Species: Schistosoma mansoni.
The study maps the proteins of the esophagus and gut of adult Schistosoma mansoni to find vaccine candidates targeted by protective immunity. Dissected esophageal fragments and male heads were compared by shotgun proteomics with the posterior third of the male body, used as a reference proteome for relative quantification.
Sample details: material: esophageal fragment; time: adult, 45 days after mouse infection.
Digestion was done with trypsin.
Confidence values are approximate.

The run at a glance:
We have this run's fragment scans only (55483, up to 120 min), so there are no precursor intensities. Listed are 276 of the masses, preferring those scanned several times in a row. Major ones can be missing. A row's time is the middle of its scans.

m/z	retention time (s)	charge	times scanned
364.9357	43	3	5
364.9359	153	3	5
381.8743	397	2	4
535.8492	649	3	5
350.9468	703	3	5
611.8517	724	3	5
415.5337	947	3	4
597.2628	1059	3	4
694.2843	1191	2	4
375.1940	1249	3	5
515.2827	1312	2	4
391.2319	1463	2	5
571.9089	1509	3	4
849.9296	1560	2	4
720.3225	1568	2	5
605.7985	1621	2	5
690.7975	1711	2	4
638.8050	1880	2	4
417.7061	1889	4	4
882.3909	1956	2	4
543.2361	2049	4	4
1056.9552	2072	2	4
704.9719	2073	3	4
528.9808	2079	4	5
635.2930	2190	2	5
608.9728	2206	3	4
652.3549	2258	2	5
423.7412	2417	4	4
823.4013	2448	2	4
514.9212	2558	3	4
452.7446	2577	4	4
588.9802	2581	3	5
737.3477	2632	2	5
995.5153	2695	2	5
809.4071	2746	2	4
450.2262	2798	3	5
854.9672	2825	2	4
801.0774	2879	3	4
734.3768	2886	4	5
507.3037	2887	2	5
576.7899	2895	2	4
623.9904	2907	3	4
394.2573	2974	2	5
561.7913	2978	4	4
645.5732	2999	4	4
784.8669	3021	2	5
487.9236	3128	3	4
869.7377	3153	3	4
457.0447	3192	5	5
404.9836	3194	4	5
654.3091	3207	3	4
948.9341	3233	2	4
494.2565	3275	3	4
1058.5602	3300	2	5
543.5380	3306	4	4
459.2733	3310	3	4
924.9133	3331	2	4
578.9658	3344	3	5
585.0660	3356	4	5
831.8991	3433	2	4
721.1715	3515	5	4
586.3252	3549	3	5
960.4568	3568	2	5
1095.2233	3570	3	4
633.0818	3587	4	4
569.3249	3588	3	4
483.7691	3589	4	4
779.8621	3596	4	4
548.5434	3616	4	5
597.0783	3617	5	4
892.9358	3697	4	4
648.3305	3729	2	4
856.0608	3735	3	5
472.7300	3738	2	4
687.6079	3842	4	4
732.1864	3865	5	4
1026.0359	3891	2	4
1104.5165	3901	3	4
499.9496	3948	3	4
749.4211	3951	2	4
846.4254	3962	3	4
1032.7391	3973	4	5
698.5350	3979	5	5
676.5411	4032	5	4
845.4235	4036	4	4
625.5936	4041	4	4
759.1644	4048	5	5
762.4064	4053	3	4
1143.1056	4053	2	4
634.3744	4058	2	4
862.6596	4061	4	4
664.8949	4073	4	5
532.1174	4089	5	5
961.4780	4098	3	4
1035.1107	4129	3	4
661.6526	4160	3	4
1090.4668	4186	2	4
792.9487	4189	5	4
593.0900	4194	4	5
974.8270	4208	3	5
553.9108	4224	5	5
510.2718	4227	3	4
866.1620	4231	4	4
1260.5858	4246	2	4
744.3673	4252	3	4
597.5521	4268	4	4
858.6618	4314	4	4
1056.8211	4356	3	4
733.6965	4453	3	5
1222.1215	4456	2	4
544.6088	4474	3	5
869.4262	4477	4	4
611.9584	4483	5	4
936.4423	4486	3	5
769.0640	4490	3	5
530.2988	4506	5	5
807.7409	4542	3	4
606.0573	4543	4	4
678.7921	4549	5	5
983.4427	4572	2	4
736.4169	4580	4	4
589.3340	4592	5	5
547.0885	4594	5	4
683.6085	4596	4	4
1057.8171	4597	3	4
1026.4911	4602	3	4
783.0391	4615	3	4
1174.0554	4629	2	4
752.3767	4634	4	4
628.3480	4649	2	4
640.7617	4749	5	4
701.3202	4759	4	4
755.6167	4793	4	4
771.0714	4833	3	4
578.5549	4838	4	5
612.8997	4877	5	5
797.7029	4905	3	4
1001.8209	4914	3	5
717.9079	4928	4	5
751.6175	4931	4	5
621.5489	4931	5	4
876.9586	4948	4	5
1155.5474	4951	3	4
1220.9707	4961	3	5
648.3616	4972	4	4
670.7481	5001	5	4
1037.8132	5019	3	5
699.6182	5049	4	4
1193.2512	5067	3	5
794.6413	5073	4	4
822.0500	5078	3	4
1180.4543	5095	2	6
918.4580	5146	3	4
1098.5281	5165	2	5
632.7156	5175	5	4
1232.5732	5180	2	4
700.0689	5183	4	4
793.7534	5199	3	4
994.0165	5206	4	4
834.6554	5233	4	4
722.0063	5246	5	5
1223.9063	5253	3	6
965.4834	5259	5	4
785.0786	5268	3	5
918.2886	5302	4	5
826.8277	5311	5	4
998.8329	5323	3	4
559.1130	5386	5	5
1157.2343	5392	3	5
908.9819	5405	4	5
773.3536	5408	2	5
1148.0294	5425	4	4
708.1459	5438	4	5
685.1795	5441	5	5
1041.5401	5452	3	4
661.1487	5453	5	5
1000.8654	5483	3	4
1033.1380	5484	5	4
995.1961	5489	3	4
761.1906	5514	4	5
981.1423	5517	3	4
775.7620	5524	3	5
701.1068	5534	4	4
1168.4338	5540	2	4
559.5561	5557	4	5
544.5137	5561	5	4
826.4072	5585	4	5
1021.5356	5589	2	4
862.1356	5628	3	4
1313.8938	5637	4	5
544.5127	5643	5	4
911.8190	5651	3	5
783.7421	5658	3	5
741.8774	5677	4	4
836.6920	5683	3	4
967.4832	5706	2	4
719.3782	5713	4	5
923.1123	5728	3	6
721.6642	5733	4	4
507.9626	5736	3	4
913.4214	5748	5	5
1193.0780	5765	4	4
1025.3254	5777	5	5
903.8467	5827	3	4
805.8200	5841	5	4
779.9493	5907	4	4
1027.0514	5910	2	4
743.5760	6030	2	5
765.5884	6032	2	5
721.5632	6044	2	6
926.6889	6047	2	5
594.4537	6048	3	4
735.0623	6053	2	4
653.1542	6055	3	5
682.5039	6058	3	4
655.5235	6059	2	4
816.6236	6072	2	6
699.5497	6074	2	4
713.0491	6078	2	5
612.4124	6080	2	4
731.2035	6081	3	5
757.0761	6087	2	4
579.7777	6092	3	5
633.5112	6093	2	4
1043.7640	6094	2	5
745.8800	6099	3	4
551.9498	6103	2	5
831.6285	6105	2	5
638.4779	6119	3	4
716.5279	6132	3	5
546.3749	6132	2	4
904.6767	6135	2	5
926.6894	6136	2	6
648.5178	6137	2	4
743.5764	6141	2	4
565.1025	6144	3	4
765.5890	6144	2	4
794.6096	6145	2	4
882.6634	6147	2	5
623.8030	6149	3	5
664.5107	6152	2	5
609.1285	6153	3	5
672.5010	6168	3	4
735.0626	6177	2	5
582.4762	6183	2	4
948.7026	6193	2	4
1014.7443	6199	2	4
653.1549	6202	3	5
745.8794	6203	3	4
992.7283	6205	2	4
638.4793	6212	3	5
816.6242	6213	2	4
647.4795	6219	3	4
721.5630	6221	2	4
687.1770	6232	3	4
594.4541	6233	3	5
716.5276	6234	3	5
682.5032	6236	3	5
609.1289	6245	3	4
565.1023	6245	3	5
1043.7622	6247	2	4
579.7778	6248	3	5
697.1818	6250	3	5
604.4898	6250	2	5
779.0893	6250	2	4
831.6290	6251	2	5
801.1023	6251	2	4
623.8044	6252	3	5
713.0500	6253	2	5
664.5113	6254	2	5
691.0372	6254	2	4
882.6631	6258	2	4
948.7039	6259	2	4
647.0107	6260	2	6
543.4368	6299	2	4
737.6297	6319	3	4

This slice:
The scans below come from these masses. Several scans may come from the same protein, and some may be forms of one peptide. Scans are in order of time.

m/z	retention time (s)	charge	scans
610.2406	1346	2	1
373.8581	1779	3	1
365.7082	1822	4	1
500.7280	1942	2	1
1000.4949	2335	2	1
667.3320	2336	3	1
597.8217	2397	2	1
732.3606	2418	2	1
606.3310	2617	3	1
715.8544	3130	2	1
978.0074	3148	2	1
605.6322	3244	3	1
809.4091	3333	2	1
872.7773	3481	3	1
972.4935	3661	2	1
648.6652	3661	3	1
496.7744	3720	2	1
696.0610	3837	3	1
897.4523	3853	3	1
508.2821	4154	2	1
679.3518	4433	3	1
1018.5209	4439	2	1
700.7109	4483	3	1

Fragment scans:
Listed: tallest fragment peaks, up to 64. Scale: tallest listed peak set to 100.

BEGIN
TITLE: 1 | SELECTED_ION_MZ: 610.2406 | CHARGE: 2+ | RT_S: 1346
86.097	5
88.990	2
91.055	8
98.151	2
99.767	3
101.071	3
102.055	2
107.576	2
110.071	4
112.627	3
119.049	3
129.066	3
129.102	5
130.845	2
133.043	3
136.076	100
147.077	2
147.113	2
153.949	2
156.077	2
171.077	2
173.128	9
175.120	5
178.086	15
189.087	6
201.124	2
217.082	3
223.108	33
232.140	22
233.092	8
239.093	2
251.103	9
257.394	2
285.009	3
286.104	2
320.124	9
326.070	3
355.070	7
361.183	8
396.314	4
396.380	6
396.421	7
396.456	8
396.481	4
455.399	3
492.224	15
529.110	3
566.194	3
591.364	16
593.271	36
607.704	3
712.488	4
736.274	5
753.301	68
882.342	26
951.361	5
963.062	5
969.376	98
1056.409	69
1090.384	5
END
Peak labels: 175.120: y1 | 232.140: y2 | 361.183: y3 | 492.224: y4 | 593.271: y5 | 753.301: y6 | 882.342: y7 | 969.376: y8 | 1056.409: y9 | 251.103: b2 | 736.274: y6-17 | 951.361: y8-18 | 233.092: b2-18 | 320.124: b3-18 | 223.108: a2 | 189.087: internal SE-28 | 217.082: internal SE | 102.055: Imm-E | 133.043: Imm-C(cam) | 136.076: Imm-Y
Call: YSSEC(+57.02)TMEGR (confident, 99%)
From: non-specific serine/threonine protein kinase (A0A5K4ELN3)

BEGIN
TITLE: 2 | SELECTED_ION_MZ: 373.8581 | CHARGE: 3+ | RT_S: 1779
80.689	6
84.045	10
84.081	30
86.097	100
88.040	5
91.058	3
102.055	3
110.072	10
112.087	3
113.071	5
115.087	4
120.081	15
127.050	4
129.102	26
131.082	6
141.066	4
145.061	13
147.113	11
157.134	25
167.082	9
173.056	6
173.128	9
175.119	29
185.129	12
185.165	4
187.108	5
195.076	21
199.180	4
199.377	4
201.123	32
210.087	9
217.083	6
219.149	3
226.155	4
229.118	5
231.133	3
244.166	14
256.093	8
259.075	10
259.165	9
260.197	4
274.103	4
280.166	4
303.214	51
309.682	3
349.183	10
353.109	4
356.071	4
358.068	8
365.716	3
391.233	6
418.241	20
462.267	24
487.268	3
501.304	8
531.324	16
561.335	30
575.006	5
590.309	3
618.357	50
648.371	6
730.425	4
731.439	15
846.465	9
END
Peak labels: 175.119: y1 | 303.214: y2 | 418.241: y3 | 531.324: y4 | 618.357: y5 | 309.682: y5^2 | 731.439: y6 | 846.465: y7 | 173.056: b2 | 274.103: b3 | 256.093: b3-18 | 88.040: a1 | 145.061: a2 | 173.128: internal LS-28 | 201.123: internal LS | 217.083: internal TD | 229.118: internal DL | 84.081: Imm-K-17 | 86.097: Imm-L/I | 112.087: Imm-R-17
Call: N(+0.98)GTDLSLDKR (probable, 95%)
From: non-specific serine/threonine protein kinase (A0A5K4ELN3)

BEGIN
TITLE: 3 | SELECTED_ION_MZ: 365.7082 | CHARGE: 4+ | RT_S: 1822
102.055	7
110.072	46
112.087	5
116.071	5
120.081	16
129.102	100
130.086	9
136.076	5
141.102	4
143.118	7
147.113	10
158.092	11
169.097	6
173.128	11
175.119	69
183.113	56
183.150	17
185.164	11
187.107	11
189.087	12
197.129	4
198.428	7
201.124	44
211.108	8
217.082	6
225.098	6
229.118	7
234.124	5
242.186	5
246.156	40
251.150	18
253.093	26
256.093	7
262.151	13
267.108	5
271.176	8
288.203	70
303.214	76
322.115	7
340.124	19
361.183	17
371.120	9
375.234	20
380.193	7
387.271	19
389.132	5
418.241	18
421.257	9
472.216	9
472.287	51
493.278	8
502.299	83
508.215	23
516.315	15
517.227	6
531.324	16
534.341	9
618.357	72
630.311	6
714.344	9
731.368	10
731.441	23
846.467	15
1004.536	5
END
Peak labels: 175.119: y1 | 288.203: y2 | 516.315: y4 | 493.278: y8^2 | 158.092: y1-17 | 271.176: y2-17 | 197.129: b2-18 | 112.087: Imm-R-17
Call: TILM(+15.99)QRGQDILR (likely, 65%)
From: Putative cyclic-nucleotide-gated cation channel (G4VGD7), if the peptide is right

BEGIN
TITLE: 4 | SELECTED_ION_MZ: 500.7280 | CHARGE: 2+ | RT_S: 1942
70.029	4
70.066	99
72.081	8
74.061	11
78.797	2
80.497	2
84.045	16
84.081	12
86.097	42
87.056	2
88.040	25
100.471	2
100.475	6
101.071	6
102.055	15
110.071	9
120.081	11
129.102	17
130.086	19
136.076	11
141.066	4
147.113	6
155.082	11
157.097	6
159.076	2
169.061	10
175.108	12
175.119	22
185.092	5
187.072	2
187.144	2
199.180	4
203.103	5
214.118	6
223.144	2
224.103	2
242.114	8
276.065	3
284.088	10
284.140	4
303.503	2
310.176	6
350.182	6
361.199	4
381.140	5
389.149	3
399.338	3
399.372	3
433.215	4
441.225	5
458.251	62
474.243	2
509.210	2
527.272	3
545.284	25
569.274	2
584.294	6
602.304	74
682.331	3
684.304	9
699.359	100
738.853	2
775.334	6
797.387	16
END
Peak labels: 175.119: y1 | 361.199: y2 | 458.251: y3 | 545.284: y4 | 602.304: y5 | 699.359: y6 | 350.182: y6^2 | 187.072: b2 | 441.225: y3-17 | 527.272: y4-18 | 584.294: y5-18 | 682.331: y6-17 | 169.061: b2-18 | 284.088: b3-18 | 381.140: b4-18 | 102.055: a1 | 159.076: a2 | 155.082: internal PG | 157.097: internal SP-28 | 185.092: internal SP | 224.103: internal PGS-18 | 242.114: internal PGS | 284.140: internal PW | 70.066: Imm-P | 84.045: Imm-E-18 | 88.040: Imm-D
Call: EGDPGSPWR (confident, 99%)
From: long-chain-fatty-acid--CoA ligase (A0A3Q0KJU6)

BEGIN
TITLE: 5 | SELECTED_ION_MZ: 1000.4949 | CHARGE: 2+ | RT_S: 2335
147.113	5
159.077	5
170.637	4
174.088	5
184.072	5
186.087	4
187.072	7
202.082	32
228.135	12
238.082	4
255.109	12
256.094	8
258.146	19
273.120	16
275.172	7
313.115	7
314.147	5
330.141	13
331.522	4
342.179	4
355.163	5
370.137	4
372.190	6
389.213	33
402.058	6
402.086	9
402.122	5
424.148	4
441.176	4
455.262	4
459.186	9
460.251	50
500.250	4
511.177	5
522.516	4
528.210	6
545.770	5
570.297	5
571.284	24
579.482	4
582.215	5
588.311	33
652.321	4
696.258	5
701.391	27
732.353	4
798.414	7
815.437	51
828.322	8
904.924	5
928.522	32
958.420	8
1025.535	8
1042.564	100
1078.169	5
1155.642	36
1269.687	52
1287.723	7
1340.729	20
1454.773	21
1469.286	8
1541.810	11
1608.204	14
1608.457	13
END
Peak labels: 147.113: y1 | 275.172: y2 | 389.213: y3 | 460.251: y4 | 588.311: y5 | 701.391: y6 | 815.437: y7 | 928.522: y8 | 1042.564: y9 | 1155.642: y10 | 1269.687: y11 | 1340.729: y12 | 1454.773: y13 | 1541.810: y14 | 202.082: b2 | 273.120: b3 | 330.141: b4 | 459.186: b5 | 958.420: b10 | 258.146: y2-17 | 372.190: y3-17 | 571.284: y5-17 | 798.414: y7-17 | 1025.535: y9-17 | 184.072: b2-18 | 255.109: b3-18 | 256.094: b3-17 | 313.115: b4-17 | 441.176: b5-18 | 528.210: b6-18 | 828.322: b9-17 | 174.088: a2 | 159.077: internal SA | 186.087: internal NA | 187.072: internal GE | 228.135: internal NI | 314.147: internal QAN | 342.179: internal NIN | 455.262: internal NINL
Call: NSAGESNANINLNLQANQK (confident, 99%)
From: non-specific serine/threonine protein kinase (A0A5K4ELN3)

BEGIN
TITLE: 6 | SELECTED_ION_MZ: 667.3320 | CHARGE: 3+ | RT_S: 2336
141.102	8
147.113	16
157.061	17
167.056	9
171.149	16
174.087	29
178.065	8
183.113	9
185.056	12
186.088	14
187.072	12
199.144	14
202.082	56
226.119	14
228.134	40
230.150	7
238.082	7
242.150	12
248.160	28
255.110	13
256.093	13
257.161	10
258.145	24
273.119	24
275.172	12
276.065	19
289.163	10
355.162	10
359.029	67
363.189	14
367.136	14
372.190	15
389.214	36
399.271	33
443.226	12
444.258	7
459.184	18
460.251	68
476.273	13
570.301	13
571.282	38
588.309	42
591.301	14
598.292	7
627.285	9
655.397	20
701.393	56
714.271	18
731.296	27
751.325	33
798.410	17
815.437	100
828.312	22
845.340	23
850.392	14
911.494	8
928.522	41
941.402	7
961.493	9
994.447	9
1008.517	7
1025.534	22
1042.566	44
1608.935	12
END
Same neutral mass as scan 5, in a different charge state and at about the same time. Recurring here: scan 5's y2, y3, y4, y5, y6, y7, y8 and y9.
Peak labels: 147.113: y1 | 275.172: y2 | 389.214: y3 | 460.251: y4 | 588.309: y5 | 701.393: y6 | 815.437: y7 | 928.522: y8 | 1042.566: y9 | 202.082: b2 | 273.119: b3 | 459.184: b5 | 731.296: b8 | 845.340: b9 | 257.161: y2-18 | 258.145: y2-17 | 372.190: y3-17 | 443.226: y4-17 | 571.282: y5-17 | 798.410: y7-17 | 911.494: y8-17 | 1025.534: y9-17 | 185.056: b2-17 | 255.110: b3-18 | 256.093: b3-17 | 714.271: b8-17 | 828.312: b9-17 | 941.402: b10-17 | 174.087: a2 | 186.088: internal NA | 187.072: internal GE | 228.134: internal NI | 242.150: internal LQ
Call: NSAGESNANINLNLQANQK (confident, 99%)
From: non-specific serine/threonine protein kinase (A0A5K4ELN3)

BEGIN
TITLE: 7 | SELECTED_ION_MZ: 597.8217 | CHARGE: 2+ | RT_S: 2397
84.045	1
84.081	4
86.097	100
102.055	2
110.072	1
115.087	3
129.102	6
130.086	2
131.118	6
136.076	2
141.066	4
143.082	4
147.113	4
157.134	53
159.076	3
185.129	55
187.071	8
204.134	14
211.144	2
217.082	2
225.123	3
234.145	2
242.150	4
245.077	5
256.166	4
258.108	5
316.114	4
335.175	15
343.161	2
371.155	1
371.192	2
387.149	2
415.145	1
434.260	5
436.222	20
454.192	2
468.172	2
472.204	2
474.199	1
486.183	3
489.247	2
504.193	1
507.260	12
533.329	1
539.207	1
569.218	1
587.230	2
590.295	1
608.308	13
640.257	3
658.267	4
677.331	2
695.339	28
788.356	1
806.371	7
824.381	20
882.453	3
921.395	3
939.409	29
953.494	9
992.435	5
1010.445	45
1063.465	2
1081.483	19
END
Peak labels: 147.113: y1 | 234.145: y2 | 434.260: y4 | 533.329: y5 | 882.453: y8 | 953.494: y9 | 242.150: b2 | 129.102: y1-18 | 130.086: y1-17 | 225.123: b2-17 | 258.108: internal AGE | 84.045: Imm-E-18 | 84.081: Imm-K-17 | 86.097: Imm-L/I | 102.055: Imm-E | 136.076: Imm-Y
Call: LQAGEYVSLSK (confident, 99%)
From: long-chain-fatty-acid--CoA ligase (A0A3Q0KJU6)

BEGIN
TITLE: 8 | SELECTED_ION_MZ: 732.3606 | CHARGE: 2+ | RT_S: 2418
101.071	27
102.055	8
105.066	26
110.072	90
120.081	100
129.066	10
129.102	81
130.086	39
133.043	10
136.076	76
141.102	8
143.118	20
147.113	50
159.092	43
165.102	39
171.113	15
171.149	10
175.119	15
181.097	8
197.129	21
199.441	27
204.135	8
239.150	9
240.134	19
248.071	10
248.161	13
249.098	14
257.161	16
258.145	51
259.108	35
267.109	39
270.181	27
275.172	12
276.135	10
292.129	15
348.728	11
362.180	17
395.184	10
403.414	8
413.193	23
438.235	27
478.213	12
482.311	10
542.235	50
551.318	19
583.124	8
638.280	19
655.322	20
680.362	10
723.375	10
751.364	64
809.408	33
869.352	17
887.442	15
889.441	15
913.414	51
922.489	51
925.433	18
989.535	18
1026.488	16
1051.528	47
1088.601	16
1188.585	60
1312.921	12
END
Peak labels: 147.113: y1 | 275.172: y2 | 438.235: y3 | 551.318: y4 | 680.362: y5 | 809.408: y6 | 922.489: y7 | 1051.528: y8 | 1188.585: y9 | 276.135: b2 | 413.193: b3 | 542.235: b4 | 655.322: b5 | 1026.488: b8 | 129.102: y1-18 | 130.086: y1-17 | 257.161: y2-18 | 258.145: y2-17 | 259.108: b2-17 | 395.184: b3-18 | 249.098: internal HE-18 | 267.109: internal HE | 292.129: internal YQ | 101.071: Imm-Q | 102.055: Imm-E | 110.072: Imm-H | 120.081: Imm-F | 136.076: Imm-Y
Call: FQHEIEELYQK (confident, 99%)
From: long-chain-fatty-acid--CoA ligase (A0A3Q0KJU6)

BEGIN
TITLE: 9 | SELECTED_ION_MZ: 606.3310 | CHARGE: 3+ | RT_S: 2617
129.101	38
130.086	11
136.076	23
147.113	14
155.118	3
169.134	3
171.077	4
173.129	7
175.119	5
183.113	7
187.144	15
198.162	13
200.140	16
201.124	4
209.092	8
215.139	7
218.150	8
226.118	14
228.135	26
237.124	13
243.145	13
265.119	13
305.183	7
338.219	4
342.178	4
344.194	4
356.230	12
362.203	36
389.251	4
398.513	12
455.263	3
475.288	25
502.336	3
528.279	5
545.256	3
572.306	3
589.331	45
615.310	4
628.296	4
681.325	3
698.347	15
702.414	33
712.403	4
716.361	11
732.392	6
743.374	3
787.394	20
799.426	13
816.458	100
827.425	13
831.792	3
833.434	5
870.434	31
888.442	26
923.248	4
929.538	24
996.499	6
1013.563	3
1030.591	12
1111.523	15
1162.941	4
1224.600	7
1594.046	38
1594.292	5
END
Peak labels: 147.113: y1 | 218.150: y2 | 305.183: y3 | 362.203: y4 | 475.288: y5 | 589.331: y6 | 702.414: y7 | 816.458: y8 | 929.538: y9 | 1030.591: y10 | 243.145: b2 | 356.230: b3 | 528.279: b5 | 615.310: b6 | 716.361: b7 | 787.394: b8 | 888.442: b9 | 129.101: y1-18 | 130.086: y1-17 | 200.140: y2-18 | 201.124: y2-17 | 344.194: y4-18 | 572.306: y6-17 | 799.426: y8-17 | 1013.563: y10-17 | 226.118: b2-17 | 338.219: b3-18 | 698.347: b7-18 | 870.434: b9-18 | 827.425: b17-17^2 | 187.144: internal TI-28 | 215.139: internal TI | 228.135: internal IN | 342.178: internal NLN | 455.263: internal INLN
Call: NKLGDSTATINLNIGSAK (confident, 99%)
From: non-specific serine/threonine protein kinase (A0A5K4ELN3)

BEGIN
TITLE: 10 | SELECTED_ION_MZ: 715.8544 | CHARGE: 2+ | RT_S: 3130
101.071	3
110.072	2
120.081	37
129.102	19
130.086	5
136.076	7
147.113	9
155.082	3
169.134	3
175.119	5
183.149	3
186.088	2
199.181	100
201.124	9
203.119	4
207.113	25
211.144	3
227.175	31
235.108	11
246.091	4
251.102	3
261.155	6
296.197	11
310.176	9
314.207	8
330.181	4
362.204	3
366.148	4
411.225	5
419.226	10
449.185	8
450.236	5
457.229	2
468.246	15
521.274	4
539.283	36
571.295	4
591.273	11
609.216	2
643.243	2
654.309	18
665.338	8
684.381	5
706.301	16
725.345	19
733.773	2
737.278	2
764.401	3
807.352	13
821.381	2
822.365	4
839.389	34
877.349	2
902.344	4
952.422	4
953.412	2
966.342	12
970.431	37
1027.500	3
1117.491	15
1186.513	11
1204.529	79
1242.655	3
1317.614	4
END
Peak labels: 147.113: y1 | 310.176: y2 | 411.225: y3 | 468.246: y4 | 539.283: y5 | 654.309: y6 | 725.345: y7 | 839.389: y8 | 970.431: y9 | 1117.491: y10 | 1204.529: y11 | 1317.614: y12 | 227.175: b2 | 314.207: b3 | 129.102: y1-18 | 130.086: y1-17 | 450.236: y4-18 | 521.274: y5-18 | 821.381: y8-18 | 822.365: y8-17 | 952.422: y9-18 | 953.412: y9-17 | 1186.513: y11-18 | 296.197: b3-18 | 199.181: a2 | 186.088: internal NA | 201.124: internal IS | 207.113: internal SF-28 | 235.108: internal SF | 246.091: internal MN | 366.148: internal SFM | 120.081: Imm-F | 136.076: Imm-Y
Call: IISFMNADAGTYK (confident, 99%)
From: non-specific serine/threonine protein kinase (A0A5K4ELN3)

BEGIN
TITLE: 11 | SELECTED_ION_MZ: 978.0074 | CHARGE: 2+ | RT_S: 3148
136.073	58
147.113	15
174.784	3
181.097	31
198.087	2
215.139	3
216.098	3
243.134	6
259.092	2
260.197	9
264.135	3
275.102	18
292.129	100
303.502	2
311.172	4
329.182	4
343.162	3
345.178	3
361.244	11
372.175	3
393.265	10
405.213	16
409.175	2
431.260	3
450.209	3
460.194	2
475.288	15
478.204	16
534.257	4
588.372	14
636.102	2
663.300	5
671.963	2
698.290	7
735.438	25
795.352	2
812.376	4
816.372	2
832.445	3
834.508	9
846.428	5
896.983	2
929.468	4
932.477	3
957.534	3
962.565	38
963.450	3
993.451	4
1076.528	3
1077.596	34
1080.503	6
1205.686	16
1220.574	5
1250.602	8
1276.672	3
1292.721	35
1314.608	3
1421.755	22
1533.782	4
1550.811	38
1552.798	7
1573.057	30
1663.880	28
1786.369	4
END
Peak labels: 147.113: y1 | 260.197: y2 | 361.244: y3 | 475.288: y4 | 588.372: y5 | 735.438: y6 | 834.508: y7 | 962.565: y9 | 1077.596: y10 | 1205.686: y11 | 1292.721: y12 | 1421.755: y13 | 1550.811: y14 | 1663.880: y15 | 832.445: y15^2 | 292.129: b2 | 405.213: b3 | 534.257: b4 | 663.300: b5 | 993.451: b8 | 1220.574: b11 | 1533.782: y14-17 | 275.102: b2-17 | 264.135: a2 | 198.087: internal NT-18 | 215.139: internal TL | 216.098: internal NT | 243.134: internal IE | 259.092: internal EE | 311.172: internal LNT-18 | 329.182: internal LNT | 343.162: internal DGAV | 345.178: internal ESK | 372.175: internal IEE | 136.073: Imm-Y
Call: YQIEESKDGAVFLNTLK (confident, 99%)
From: non-specific serine/threonine protein kinase (A0A5K4ELN3)

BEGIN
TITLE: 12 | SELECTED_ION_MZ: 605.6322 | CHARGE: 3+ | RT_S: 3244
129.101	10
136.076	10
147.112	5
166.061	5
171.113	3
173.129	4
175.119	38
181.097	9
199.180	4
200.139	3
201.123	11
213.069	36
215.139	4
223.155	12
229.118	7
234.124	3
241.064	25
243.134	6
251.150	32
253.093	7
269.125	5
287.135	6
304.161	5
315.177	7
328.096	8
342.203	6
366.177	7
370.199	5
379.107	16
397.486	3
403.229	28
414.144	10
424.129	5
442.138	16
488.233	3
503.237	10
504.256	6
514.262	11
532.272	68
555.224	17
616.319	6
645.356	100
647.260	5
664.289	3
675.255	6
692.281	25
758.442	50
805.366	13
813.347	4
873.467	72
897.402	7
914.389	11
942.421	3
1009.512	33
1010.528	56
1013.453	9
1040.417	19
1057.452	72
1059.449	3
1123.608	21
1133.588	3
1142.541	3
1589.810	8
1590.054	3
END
Peak labels: 175.119: y1 | 304.161: y2 | 403.229: y3 | 532.272: y4 | 645.356: y5 | 758.442: y6 | 873.467: y7 | 1010.528: y8 | 1123.608: y9 | 241.064: b2 | 328.096: b3 | 442.138: b4 | 555.224: b5 | 692.281: b6 | 805.366: b7 | 942.421: b8 | 1057.452: b9 | 287.135: y2-17 | 514.262: y4-18 | 424.129: b4-18 | 675.255: b6-17 | 1040.417: b9-17 | 213.069: a2 | 414.144: a4 | 664.289: a6 | 201.123: internal DI-28 | 215.139: internal IE-28 | 223.155: internal LH-28 | 229.118: internal DI | 243.134: internal IE | 251.150: internal LH | 253.093: internal HD | 342.203: internal DII | 366.177: internal LHD | 503.237: internal HLHD
Call: C(+39.99)PSNLHLHDIIEVER (likely, 75%)
From: long-chain-fatty-acid--CoA ligase (A0A3Q0KJU6), if the peptide is right

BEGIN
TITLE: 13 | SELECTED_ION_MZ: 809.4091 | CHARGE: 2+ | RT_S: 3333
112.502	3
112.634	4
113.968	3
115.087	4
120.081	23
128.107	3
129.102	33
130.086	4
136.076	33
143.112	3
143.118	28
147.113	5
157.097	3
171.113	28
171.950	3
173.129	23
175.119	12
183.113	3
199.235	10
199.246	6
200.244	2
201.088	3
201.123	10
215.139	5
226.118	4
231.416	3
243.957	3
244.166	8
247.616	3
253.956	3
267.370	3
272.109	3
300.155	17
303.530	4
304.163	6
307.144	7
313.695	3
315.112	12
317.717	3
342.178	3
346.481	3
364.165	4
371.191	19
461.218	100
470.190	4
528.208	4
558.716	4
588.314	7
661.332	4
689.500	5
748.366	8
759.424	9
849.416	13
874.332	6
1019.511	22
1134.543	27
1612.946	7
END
Peak labels: 147.113: y1 | 307.144: y2 | 364.165: y3 | 461.218: y4 | 661.332: y6 | 748.366: y7 | 849.416: y8 | 1019.511: y10 | 1134.543: y11 | 171.113: b2 | 300.155: b3 | 371.191: b4 | 129.102: y1-18 | 130.086: y1-17 | 143.118: a2 | 173.129: internal SL-28 | 183.113: internal SL-18 | 201.088: internal EA | 201.123: internal SL | 215.139: internal LT | 315.112: internal PGC(+57.02)
Call: AVEALDGLTSSLPGC(+57.02)K (confident, 99%)
From: long-chain-fatty-acid--CoA ligase (A0A3Q0KJU6)

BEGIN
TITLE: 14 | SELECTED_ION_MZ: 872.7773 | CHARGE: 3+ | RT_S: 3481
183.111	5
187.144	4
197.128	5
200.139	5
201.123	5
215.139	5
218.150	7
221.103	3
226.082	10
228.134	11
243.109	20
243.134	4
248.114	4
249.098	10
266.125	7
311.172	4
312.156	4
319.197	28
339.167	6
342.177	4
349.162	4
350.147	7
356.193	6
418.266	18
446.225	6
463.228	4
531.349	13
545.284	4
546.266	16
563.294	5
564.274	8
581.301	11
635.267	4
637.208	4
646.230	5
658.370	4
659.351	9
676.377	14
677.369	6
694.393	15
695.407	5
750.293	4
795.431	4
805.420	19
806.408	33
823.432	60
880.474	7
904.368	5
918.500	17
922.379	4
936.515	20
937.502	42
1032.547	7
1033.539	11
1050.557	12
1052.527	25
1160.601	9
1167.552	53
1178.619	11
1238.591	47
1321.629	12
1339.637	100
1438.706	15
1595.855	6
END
Peak labels: 218.150: y2 | 319.197: y3 | 418.266: y4 | 531.349: y5 | 880.474: y8 | 937.502: y9 | 1052.527: y10 | 1167.552: y11 | 1238.591: y12 | 1339.637: y13 | 1438.706: y14 | 266.125: b2 | 581.301: b5 | 694.393: b6 | 823.432: b7 | 936.515: b8 | 1050.557: b9 | 1178.619: b10 | 200.139: y2-18 | 201.123: y2-17 | 1321.629: y13-18 | 248.114: b2-18 | 249.098: b2-17 | 349.162: b3-18 | 350.147: b3-17 | 463.228: b4-17 | 563.294: b5-18 | 564.274: b5-17 | 676.377: b6-18 | 805.420: b7-18 | 806.408: b7-17 | 918.500: b8-18 | 1032.547: b9-18 | 1033.539: b9-17 | 1160.601: b10-18 | 795.431: a7 | 187.144: internal TL-28 | 197.128: internal TL-18 | 215.139: internal TL | 228.134: internal IN | 243.109: internal NQ | 243.134: internal LE | 342.177: internal NQV | 356.193: internal INQ
Call: QHTLTLEINQVTADDGGEYLVTAK (confident, 99%)
From: non-specific serine/threonine protein kinase (A0A5K4ELN3)

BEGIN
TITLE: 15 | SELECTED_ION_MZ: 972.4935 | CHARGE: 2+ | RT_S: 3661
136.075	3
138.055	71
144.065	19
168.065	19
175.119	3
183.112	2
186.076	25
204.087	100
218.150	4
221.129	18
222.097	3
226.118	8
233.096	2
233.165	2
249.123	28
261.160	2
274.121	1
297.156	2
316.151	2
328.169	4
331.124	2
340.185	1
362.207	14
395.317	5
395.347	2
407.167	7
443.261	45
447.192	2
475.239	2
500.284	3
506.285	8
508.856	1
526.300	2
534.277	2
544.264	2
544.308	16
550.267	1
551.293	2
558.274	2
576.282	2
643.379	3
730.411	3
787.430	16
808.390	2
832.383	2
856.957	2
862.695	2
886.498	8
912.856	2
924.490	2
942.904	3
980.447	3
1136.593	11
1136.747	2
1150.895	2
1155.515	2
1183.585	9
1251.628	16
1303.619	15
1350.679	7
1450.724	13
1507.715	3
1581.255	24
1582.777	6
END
Peak labels: 218.150: y2 | 443.261: y4 | 544.308: y5 | 643.379: y6 | 730.411: y7 | 787.430: y8 | 886.498: y9 | 1136.593: y11 | 1251.628: y12 | 1350.679: y13 | 1582.777: y15 | 249.123: b2 | 362.207: b3 | 808.390: b7 | 526.300: y5-18 | 475.239: b4-18 | 576.282: b5-18 | 221.129: a2 | 297.156: internal PQA | 316.151: internal TVD | 447.192: internal MTVD | 136.075: Imm-Y
Call: TFIMTVDYSVGSVTPQAK (confident, 99%)
From: non-specific serine/threonine protein kinase (A0A5K4ELN3)

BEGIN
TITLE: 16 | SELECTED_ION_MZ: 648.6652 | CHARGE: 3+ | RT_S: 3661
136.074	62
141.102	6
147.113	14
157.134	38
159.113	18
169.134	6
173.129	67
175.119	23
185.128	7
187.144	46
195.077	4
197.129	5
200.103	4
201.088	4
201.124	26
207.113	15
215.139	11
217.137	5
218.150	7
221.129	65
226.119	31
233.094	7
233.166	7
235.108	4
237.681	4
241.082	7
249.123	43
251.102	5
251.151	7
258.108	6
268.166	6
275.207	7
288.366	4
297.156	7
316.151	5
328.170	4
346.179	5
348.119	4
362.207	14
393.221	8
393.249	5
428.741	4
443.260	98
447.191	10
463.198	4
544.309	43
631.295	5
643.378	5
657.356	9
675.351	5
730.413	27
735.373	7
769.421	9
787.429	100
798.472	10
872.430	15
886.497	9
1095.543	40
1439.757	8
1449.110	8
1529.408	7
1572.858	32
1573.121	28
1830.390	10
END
The same neutral mass as scan 15, at another charge and at about the same time. Shared peaks include that scan's b3, y2, y4, y5, y6, y7, y8 and y9.
Peak labels: 147.113: y1 | 218.150: y2 | 443.260: y4 | 544.309: y5 | 643.378: y6 | 730.413: y7 | 787.429: y8 | 886.497: y9 | 249.123: b2 | 362.207: b3 | 201.124: y2-17 | 769.421: y8-18 | 675.351: b6-18 | 221.129: a2 | 200.103: internal QA | 226.119: internal PQ | 233.094: internal MT | 251.102: internal YS | 297.156: internal PQA | 316.151: internal TVD | 328.170: internal IMT-18 | 346.179: internal IMT | 447.191: internal MTVD | 136.074: Imm-Y
Call: TFIMTVDYSVGSVTPQAK (confident, 99%)
From: non-specific serine/threonine protein kinase (A0A5K4ELN3)

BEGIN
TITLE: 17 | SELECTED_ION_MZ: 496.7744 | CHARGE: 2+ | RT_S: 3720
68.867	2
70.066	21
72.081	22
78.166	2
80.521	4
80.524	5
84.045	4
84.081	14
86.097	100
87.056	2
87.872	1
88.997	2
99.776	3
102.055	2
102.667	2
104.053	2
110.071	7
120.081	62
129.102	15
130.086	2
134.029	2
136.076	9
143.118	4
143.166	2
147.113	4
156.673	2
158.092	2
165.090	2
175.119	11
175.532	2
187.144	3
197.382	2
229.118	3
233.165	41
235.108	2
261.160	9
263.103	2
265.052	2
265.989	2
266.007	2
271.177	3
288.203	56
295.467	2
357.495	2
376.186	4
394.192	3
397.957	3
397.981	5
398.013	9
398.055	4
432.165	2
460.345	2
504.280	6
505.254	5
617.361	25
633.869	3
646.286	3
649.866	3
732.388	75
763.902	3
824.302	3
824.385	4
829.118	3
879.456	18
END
Peak labels: 175.119: y1 | 288.203: y2 | 504.280: y4 | 617.361: y5 | 732.388: y6 | 879.456: y7 | 261.160: b2 | 376.186: b3 | 158.092: y1-17 | 271.177: y2-17 | 233.165: a2 | 229.118: internal DL | 235.108: internal FD-28 | 263.103: internal FD | 86.097: Imm-L/I | 120.081: Imm-F
Call: LFDLTDLR (confident, 99%)
From: P-type Ca(2+) transporter (Q967W1)

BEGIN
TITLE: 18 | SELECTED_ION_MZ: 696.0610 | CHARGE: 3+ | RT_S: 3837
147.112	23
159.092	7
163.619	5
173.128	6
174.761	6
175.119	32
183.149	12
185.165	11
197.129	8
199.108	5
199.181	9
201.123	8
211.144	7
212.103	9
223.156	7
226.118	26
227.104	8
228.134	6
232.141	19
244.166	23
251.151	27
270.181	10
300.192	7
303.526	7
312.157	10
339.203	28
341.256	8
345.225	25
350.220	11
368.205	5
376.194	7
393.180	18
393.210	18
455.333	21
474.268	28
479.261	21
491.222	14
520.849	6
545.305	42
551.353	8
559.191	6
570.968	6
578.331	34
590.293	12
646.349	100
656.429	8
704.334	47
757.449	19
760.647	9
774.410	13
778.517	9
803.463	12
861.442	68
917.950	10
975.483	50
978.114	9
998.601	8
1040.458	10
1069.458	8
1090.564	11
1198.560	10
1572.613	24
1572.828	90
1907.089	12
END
Peak labels: 175.119: y1 | 232.141: y2 | 345.225: y3 | 474.268: y4 | 545.305: y5 | 646.349: y6 | 774.410: y7 | 861.442: y8 | 975.483: y9 | 341.256: b3 | 778.517: b7 | 998.601: b9 | 211.144: b2-17 | 270.181: internal IVG | 339.203: internal LPQ
Call: VKLPQIVGYLNSQTAELGR (confident, 99%)
From: non-specific serine/threonine protein kinase (A0A5K4ELN3)
Likely also present: LHVEVPVDPVYKPEDLFVNVDSNR, charge 4, m/z 695.86; its peaks: 251.151: b2 | 350.220: b3 | 376.194: y3 | 479.261: b4 | 491.222: y4 | 578.331: b5 | 590.293: y5 | 704.334: y6

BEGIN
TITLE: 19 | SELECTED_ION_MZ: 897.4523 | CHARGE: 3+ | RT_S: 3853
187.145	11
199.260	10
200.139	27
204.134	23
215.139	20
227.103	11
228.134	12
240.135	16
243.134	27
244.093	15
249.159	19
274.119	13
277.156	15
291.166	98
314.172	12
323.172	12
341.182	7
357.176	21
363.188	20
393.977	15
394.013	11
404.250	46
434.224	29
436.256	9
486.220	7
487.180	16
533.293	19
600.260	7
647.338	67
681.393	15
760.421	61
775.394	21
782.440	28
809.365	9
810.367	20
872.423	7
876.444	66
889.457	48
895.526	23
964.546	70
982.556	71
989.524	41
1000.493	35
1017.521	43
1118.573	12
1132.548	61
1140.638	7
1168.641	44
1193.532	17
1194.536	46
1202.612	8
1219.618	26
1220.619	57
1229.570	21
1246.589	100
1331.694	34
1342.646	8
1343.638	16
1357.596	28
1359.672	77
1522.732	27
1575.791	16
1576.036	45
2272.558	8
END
Peak labels: 204.134: y2 | 291.166: y3 | 404.250: y4 | 533.293: y5 | 647.338: y6 | 760.421: y7 | 889.457: y8 | 1017.521: y9 | 1132.548: y10 | 1246.589: y11 | 1359.672: y12 | 1522.732: y13 | 243.134: b2 | 314.172: b3 | 681.393: b7 | 782.440: b8 | 895.526: b9 | 982.556: b10 | 1168.641: b11 | 1331.694: b12 | 1000.493: y9-17 | 1229.570: y11-17 | 1342.646: y12-17 | 964.546: b10-18 | 215.139: a2 | 1140.638: a11 | 200.139: internal AK | 228.134: internal LN | 240.135: internal PAA | 244.093: internal DQ | 249.159: internal YL-28 | 274.119: internal SW | 277.156: internal YL | 341.182: internal PAAT | 357.176: internal EIN | 486.220: internal DQEI | 487.180: internal NDQE
Call: LEAKPAATLSWYLNDQEINEISGK (probable, 90%)
From: non-specific serine/threonine protein kinase (A0A5K4ELN3)

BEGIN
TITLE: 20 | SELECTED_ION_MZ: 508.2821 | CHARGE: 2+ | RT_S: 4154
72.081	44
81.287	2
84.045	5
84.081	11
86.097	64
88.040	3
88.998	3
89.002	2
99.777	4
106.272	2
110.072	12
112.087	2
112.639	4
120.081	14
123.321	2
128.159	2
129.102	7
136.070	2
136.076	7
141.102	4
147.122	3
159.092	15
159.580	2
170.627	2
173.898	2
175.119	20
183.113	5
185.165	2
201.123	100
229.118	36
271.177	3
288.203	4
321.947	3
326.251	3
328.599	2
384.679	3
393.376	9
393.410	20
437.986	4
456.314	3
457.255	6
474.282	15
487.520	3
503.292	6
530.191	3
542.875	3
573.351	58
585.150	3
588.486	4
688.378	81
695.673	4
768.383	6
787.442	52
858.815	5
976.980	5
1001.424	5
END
Peak labels: 175.119: y1 | 288.203: y2 | 474.282: y3 | 573.351: y4 | 688.378: y5 | 787.442: y6 | 229.118: b2 | 271.177: y2-17 | 457.255: y3-17 | 88.040: a1 | 201.123: a2 | 72.081: Imm-V | 86.097: Imm-L/I | 112.087: Imm-R-17 | 159.092: Imm-W
Call: DLVDVWLR (confident, 99%)
From: long-chain-fatty-acid--CoA ligase (A0A3Q0KJU6)

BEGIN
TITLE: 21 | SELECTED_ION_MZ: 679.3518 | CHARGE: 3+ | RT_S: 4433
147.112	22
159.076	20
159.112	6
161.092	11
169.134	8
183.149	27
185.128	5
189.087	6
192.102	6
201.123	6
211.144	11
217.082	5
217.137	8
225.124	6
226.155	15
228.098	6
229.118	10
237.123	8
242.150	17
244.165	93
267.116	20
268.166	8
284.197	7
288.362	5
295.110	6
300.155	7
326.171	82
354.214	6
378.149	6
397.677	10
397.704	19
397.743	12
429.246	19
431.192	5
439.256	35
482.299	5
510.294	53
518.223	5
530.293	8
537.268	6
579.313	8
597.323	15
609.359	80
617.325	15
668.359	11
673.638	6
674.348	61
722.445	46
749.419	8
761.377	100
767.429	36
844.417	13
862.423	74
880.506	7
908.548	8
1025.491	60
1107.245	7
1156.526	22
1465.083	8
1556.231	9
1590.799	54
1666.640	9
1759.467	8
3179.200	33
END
Peak labels: 147.112: y1 | 244.165: y2 | 429.246: y4 | 530.293: y5 | 617.325: y6 | 674.348: y7 | 761.377: y8 | 862.423: y9 | 1025.491: y10 | 1156.526: y11 | 159.076: b2 | 597.323: b6 | 668.359: b7 | 767.429: b8 | 880.506: b9 | 226.155: y2-18 | 354.214: y3-18 | 844.417: y9-18 | 579.313: b6-18 | 749.419: b8-18 | 161.092: internal TS-28 | 183.149: internal PL-28 | 185.128: internal LA | 189.087: internal TS | 201.123: internal LD-28 | 211.144: internal PL | 229.118: internal LD | 267.116: internal MY-28 | 284.197: internal LAV | 295.110: internal MY | 300.155: internal DLA | 326.171: internal PLD | 439.256: internal PLDL | 510.294: internal PLDLA | 609.359: internal PLDLAV
Call: ASPLDLAVIMYTSGSTGQPK (confident, 99%)
From: long-chain-fatty-acid--CoA ligase (A0A3Q0KJU6)

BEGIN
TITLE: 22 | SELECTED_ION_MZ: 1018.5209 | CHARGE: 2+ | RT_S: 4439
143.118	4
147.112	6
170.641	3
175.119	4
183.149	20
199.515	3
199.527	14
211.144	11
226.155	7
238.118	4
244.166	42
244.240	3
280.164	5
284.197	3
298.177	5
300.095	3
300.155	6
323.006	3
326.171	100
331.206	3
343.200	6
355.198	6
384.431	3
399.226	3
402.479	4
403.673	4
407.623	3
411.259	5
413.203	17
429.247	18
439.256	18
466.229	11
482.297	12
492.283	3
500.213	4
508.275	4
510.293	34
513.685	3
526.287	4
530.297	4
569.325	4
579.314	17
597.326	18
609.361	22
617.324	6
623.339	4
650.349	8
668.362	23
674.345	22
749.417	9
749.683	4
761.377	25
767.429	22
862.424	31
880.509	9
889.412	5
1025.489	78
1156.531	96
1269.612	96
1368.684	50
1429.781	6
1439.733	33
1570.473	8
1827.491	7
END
The same neutral mass as scan 21, at another charge and at about the same time. Shared peaks include scan 21's y4, y5, y6, y7, y8, y9, y10 and y11.
Peak labels: 147.112: y1 | 244.166: y2 | 429.247: y4 | 530.297: y5 | 617.324: y6 | 674.345: y7 | 761.377: y8 | 862.424: y9 | 1025.489: y10 | 1156.531: y11 | 1269.612: y12 | 1368.684: y13 | 597.326: b6 | 668.362: b7 | 767.429: b8 | 880.509: b9 | 226.155: y2-18 | 355.198: y3-17 | 238.118: b3-18 | 466.229: b5-18 | 579.314: b6-18 | 650.349: b7-18 | 749.417: b8-18 | 569.325: a6 | 183.149: internal PL-28 | 211.144: internal PL | 280.164: internal SPL-18 | 284.197: internal LAV | 298.177: internal SPL | 300.155: internal DLA | 326.171: internal PLD | 399.226: internal DLAV | 413.203: internal SPLD | 439.256: internal PLDL | 510.293: internal PLDLA | 609.361: internal PLDLAV
Call: ASPLDLAVIMYTSGSTGQPK (confident, 99%)
From: long-chain-fatty-acid--CoA ligase (A0A3Q0KJU6)

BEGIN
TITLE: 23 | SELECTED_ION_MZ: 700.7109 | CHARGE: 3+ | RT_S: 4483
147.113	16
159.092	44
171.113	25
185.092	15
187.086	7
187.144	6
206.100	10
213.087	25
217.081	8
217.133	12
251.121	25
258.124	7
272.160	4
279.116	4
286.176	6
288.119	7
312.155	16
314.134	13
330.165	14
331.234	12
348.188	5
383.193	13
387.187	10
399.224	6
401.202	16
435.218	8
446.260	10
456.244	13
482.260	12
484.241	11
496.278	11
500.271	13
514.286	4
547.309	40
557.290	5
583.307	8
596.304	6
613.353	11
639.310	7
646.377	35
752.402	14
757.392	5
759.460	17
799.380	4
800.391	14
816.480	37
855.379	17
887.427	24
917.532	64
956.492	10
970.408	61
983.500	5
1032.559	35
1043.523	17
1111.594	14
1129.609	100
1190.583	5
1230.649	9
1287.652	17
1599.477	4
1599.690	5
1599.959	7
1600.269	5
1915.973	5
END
Peak labels: 147.113: y1 | 331.234: y3 | 446.260: y4 | 547.309: y5 | 646.377: y6 | 759.460: y7 | 816.480: y8 | 917.532: y9 | 1032.559: y10 | 1129.609: y11 | 1230.649: y12 | 171.113: b2 | 399.224: b4 | 500.271: b5 | 613.353: b6 | 1111.594: y11-18 | 482.260: b5-18 | 185.092: internal PD-28 | 213.087: internal PD | 217.081: internal DT | 258.124: internal AW | 272.160: internal TGL | 286.176: internal TIA | 288.119: internal TDA | 312.155: internal LDT-18 | 314.134: internal TPD | 330.165: internal LDT | 387.187: internal DTGL | 401.202: internal ALDT | 484.241: internal PDTGL | 583.307: internal PDTGLV | 159.092: Imm-W
Call: VALDTIAWTPDTGLVTDALK (confident, 99%)
From: long-chain-fatty-acid--CoA ligase (A0A3Q0KJU6)
Likely also present: MFFGTDDPFSGFFTSGGKR, charge 3, m/z 700.99; its peaks: 279.116: b2 | 752.402: y7 | 956.492: y9 | 1043.523: y10 | 1287.652: y12

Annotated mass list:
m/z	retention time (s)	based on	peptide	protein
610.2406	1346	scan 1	YSSEC(+57.02)TMEGR	non-specific serine/threonine protein kinase (A0A5K4ELN3)
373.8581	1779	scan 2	N(+0.98)GTDLSLDKR	non-specific serine/threonine protein kinase (A0A5K4ELN3)
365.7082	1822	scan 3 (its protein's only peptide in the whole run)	TILM(+15.99)QRGQDILR (uncertain)	Putative cyclic-nucleotide-gated cation channel (G4VGD7), if the peptide is right (rests on one peptide)
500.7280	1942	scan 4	EGDPGSPWR	long-chain-fatty-acid--CoA ligase (A0A3Q0KJU6)
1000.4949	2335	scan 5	NSAGESNANINLNLQANQK	non-specific serine/threonine protein kinase (A0A5K4ELN3)
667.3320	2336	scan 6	NSAGESNANINLNLQANQK	non-specific serine/threonine protein kinase (A0A5K4ELN3)
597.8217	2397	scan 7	LQAGEYVSLSK	long-chain-fatty-acid--CoA ligase (A0A3Q0KJU6)
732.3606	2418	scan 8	FQHEIEELYQK	long-chain-fatty-acid--CoA ligase (A0A3Q0KJU6)
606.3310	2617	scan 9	NKLGDSTATINLNIGSAK	non-specific serine/threonine protein kinase (A0A5K4ELN3)
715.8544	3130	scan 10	IISFMNADAGTYK	non-specific serine/threonine protein kinase (A0A5K4ELN3)
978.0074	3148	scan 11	YQIEESKDGAVFLNTLK	non-specific serine/threonine protein kinase (A0A5K4ELN3)
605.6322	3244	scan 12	C(+39.99)PSNLHLHDIIEVER (uncertain)	long-chain-fatty-acid--CoA ligase (A0A3Q0KJU6), if the peptide is right
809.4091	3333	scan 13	AVEALDGLTSSLPGC(+57.02)K	long-chain-fatty-acid--CoA ligase (A0A3Q0KJU6)
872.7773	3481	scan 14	QHTLTLEINQVTADDGGEYLVTAK	non-specific serine/threonine protein kinase (A0A5K4ELN3)
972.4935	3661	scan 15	TFIMTVDYSVGSVTPQAK	non-specific serine/threonine protein kinase (A0A5K4ELN3)
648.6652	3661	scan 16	TFIMTVDYSVGSVTPQAK	non-specific serine/threonine protein kinase (A0A5K4ELN3)
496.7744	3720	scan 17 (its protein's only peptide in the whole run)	LFDLTDLR	P-type Ca(2+) transporter (Q967W1) (rests on one peptide)
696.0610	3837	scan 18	VKLPQIVGYLNSQTAELGR	non-specific serine/threonine protein kinase (A0A5K4ELN3)
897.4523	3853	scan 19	LEAKPAATLSWYLNDQEINEISGK	non-specific serine/threonine protein kinase (A0A5K4ELN3)
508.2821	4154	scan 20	DLVDVWLR	long-chain-fatty-acid--CoA ligase (A0A3Q0KJU6)
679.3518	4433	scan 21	ASPLDLAVIMYTSGSTGQPK	long-chain-fatty-acid--CoA ligase (A0A3Q0KJU6)
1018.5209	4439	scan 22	ASPLDLAVIMYTSGSTGQPK	long-chain-fatty-acid--CoA ligase (A0A3Q0KJU6)
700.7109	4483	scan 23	VALDTIAWTPDTGLVTDALK	long-chain-fatty-acid--CoA ligase (A0A3Q0KJU6)

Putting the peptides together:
- Scans 1, 2, 5, 6, 9, 10, 11, 14, 15, 16, 18 and 19: 10 peptides of non-specific serine/threonine protein kinase (A0A5K4ELN3). These scans cover residues 61-102, 132-155, 191-209, 261-290, 355-364, 409-445 and 449-458 of its 6393 residues.
- Scans 4, 7, 8, 13, 20, 21, 22 and 23: 7 peptides of long-chain-fatty-acid--CoA ligase (A0A3Q0KJU6). These scans cover residues 28-60, 297-316, 608-618, 725-744 and 754-764 of its 768 residues. Scan 12 may belong here too.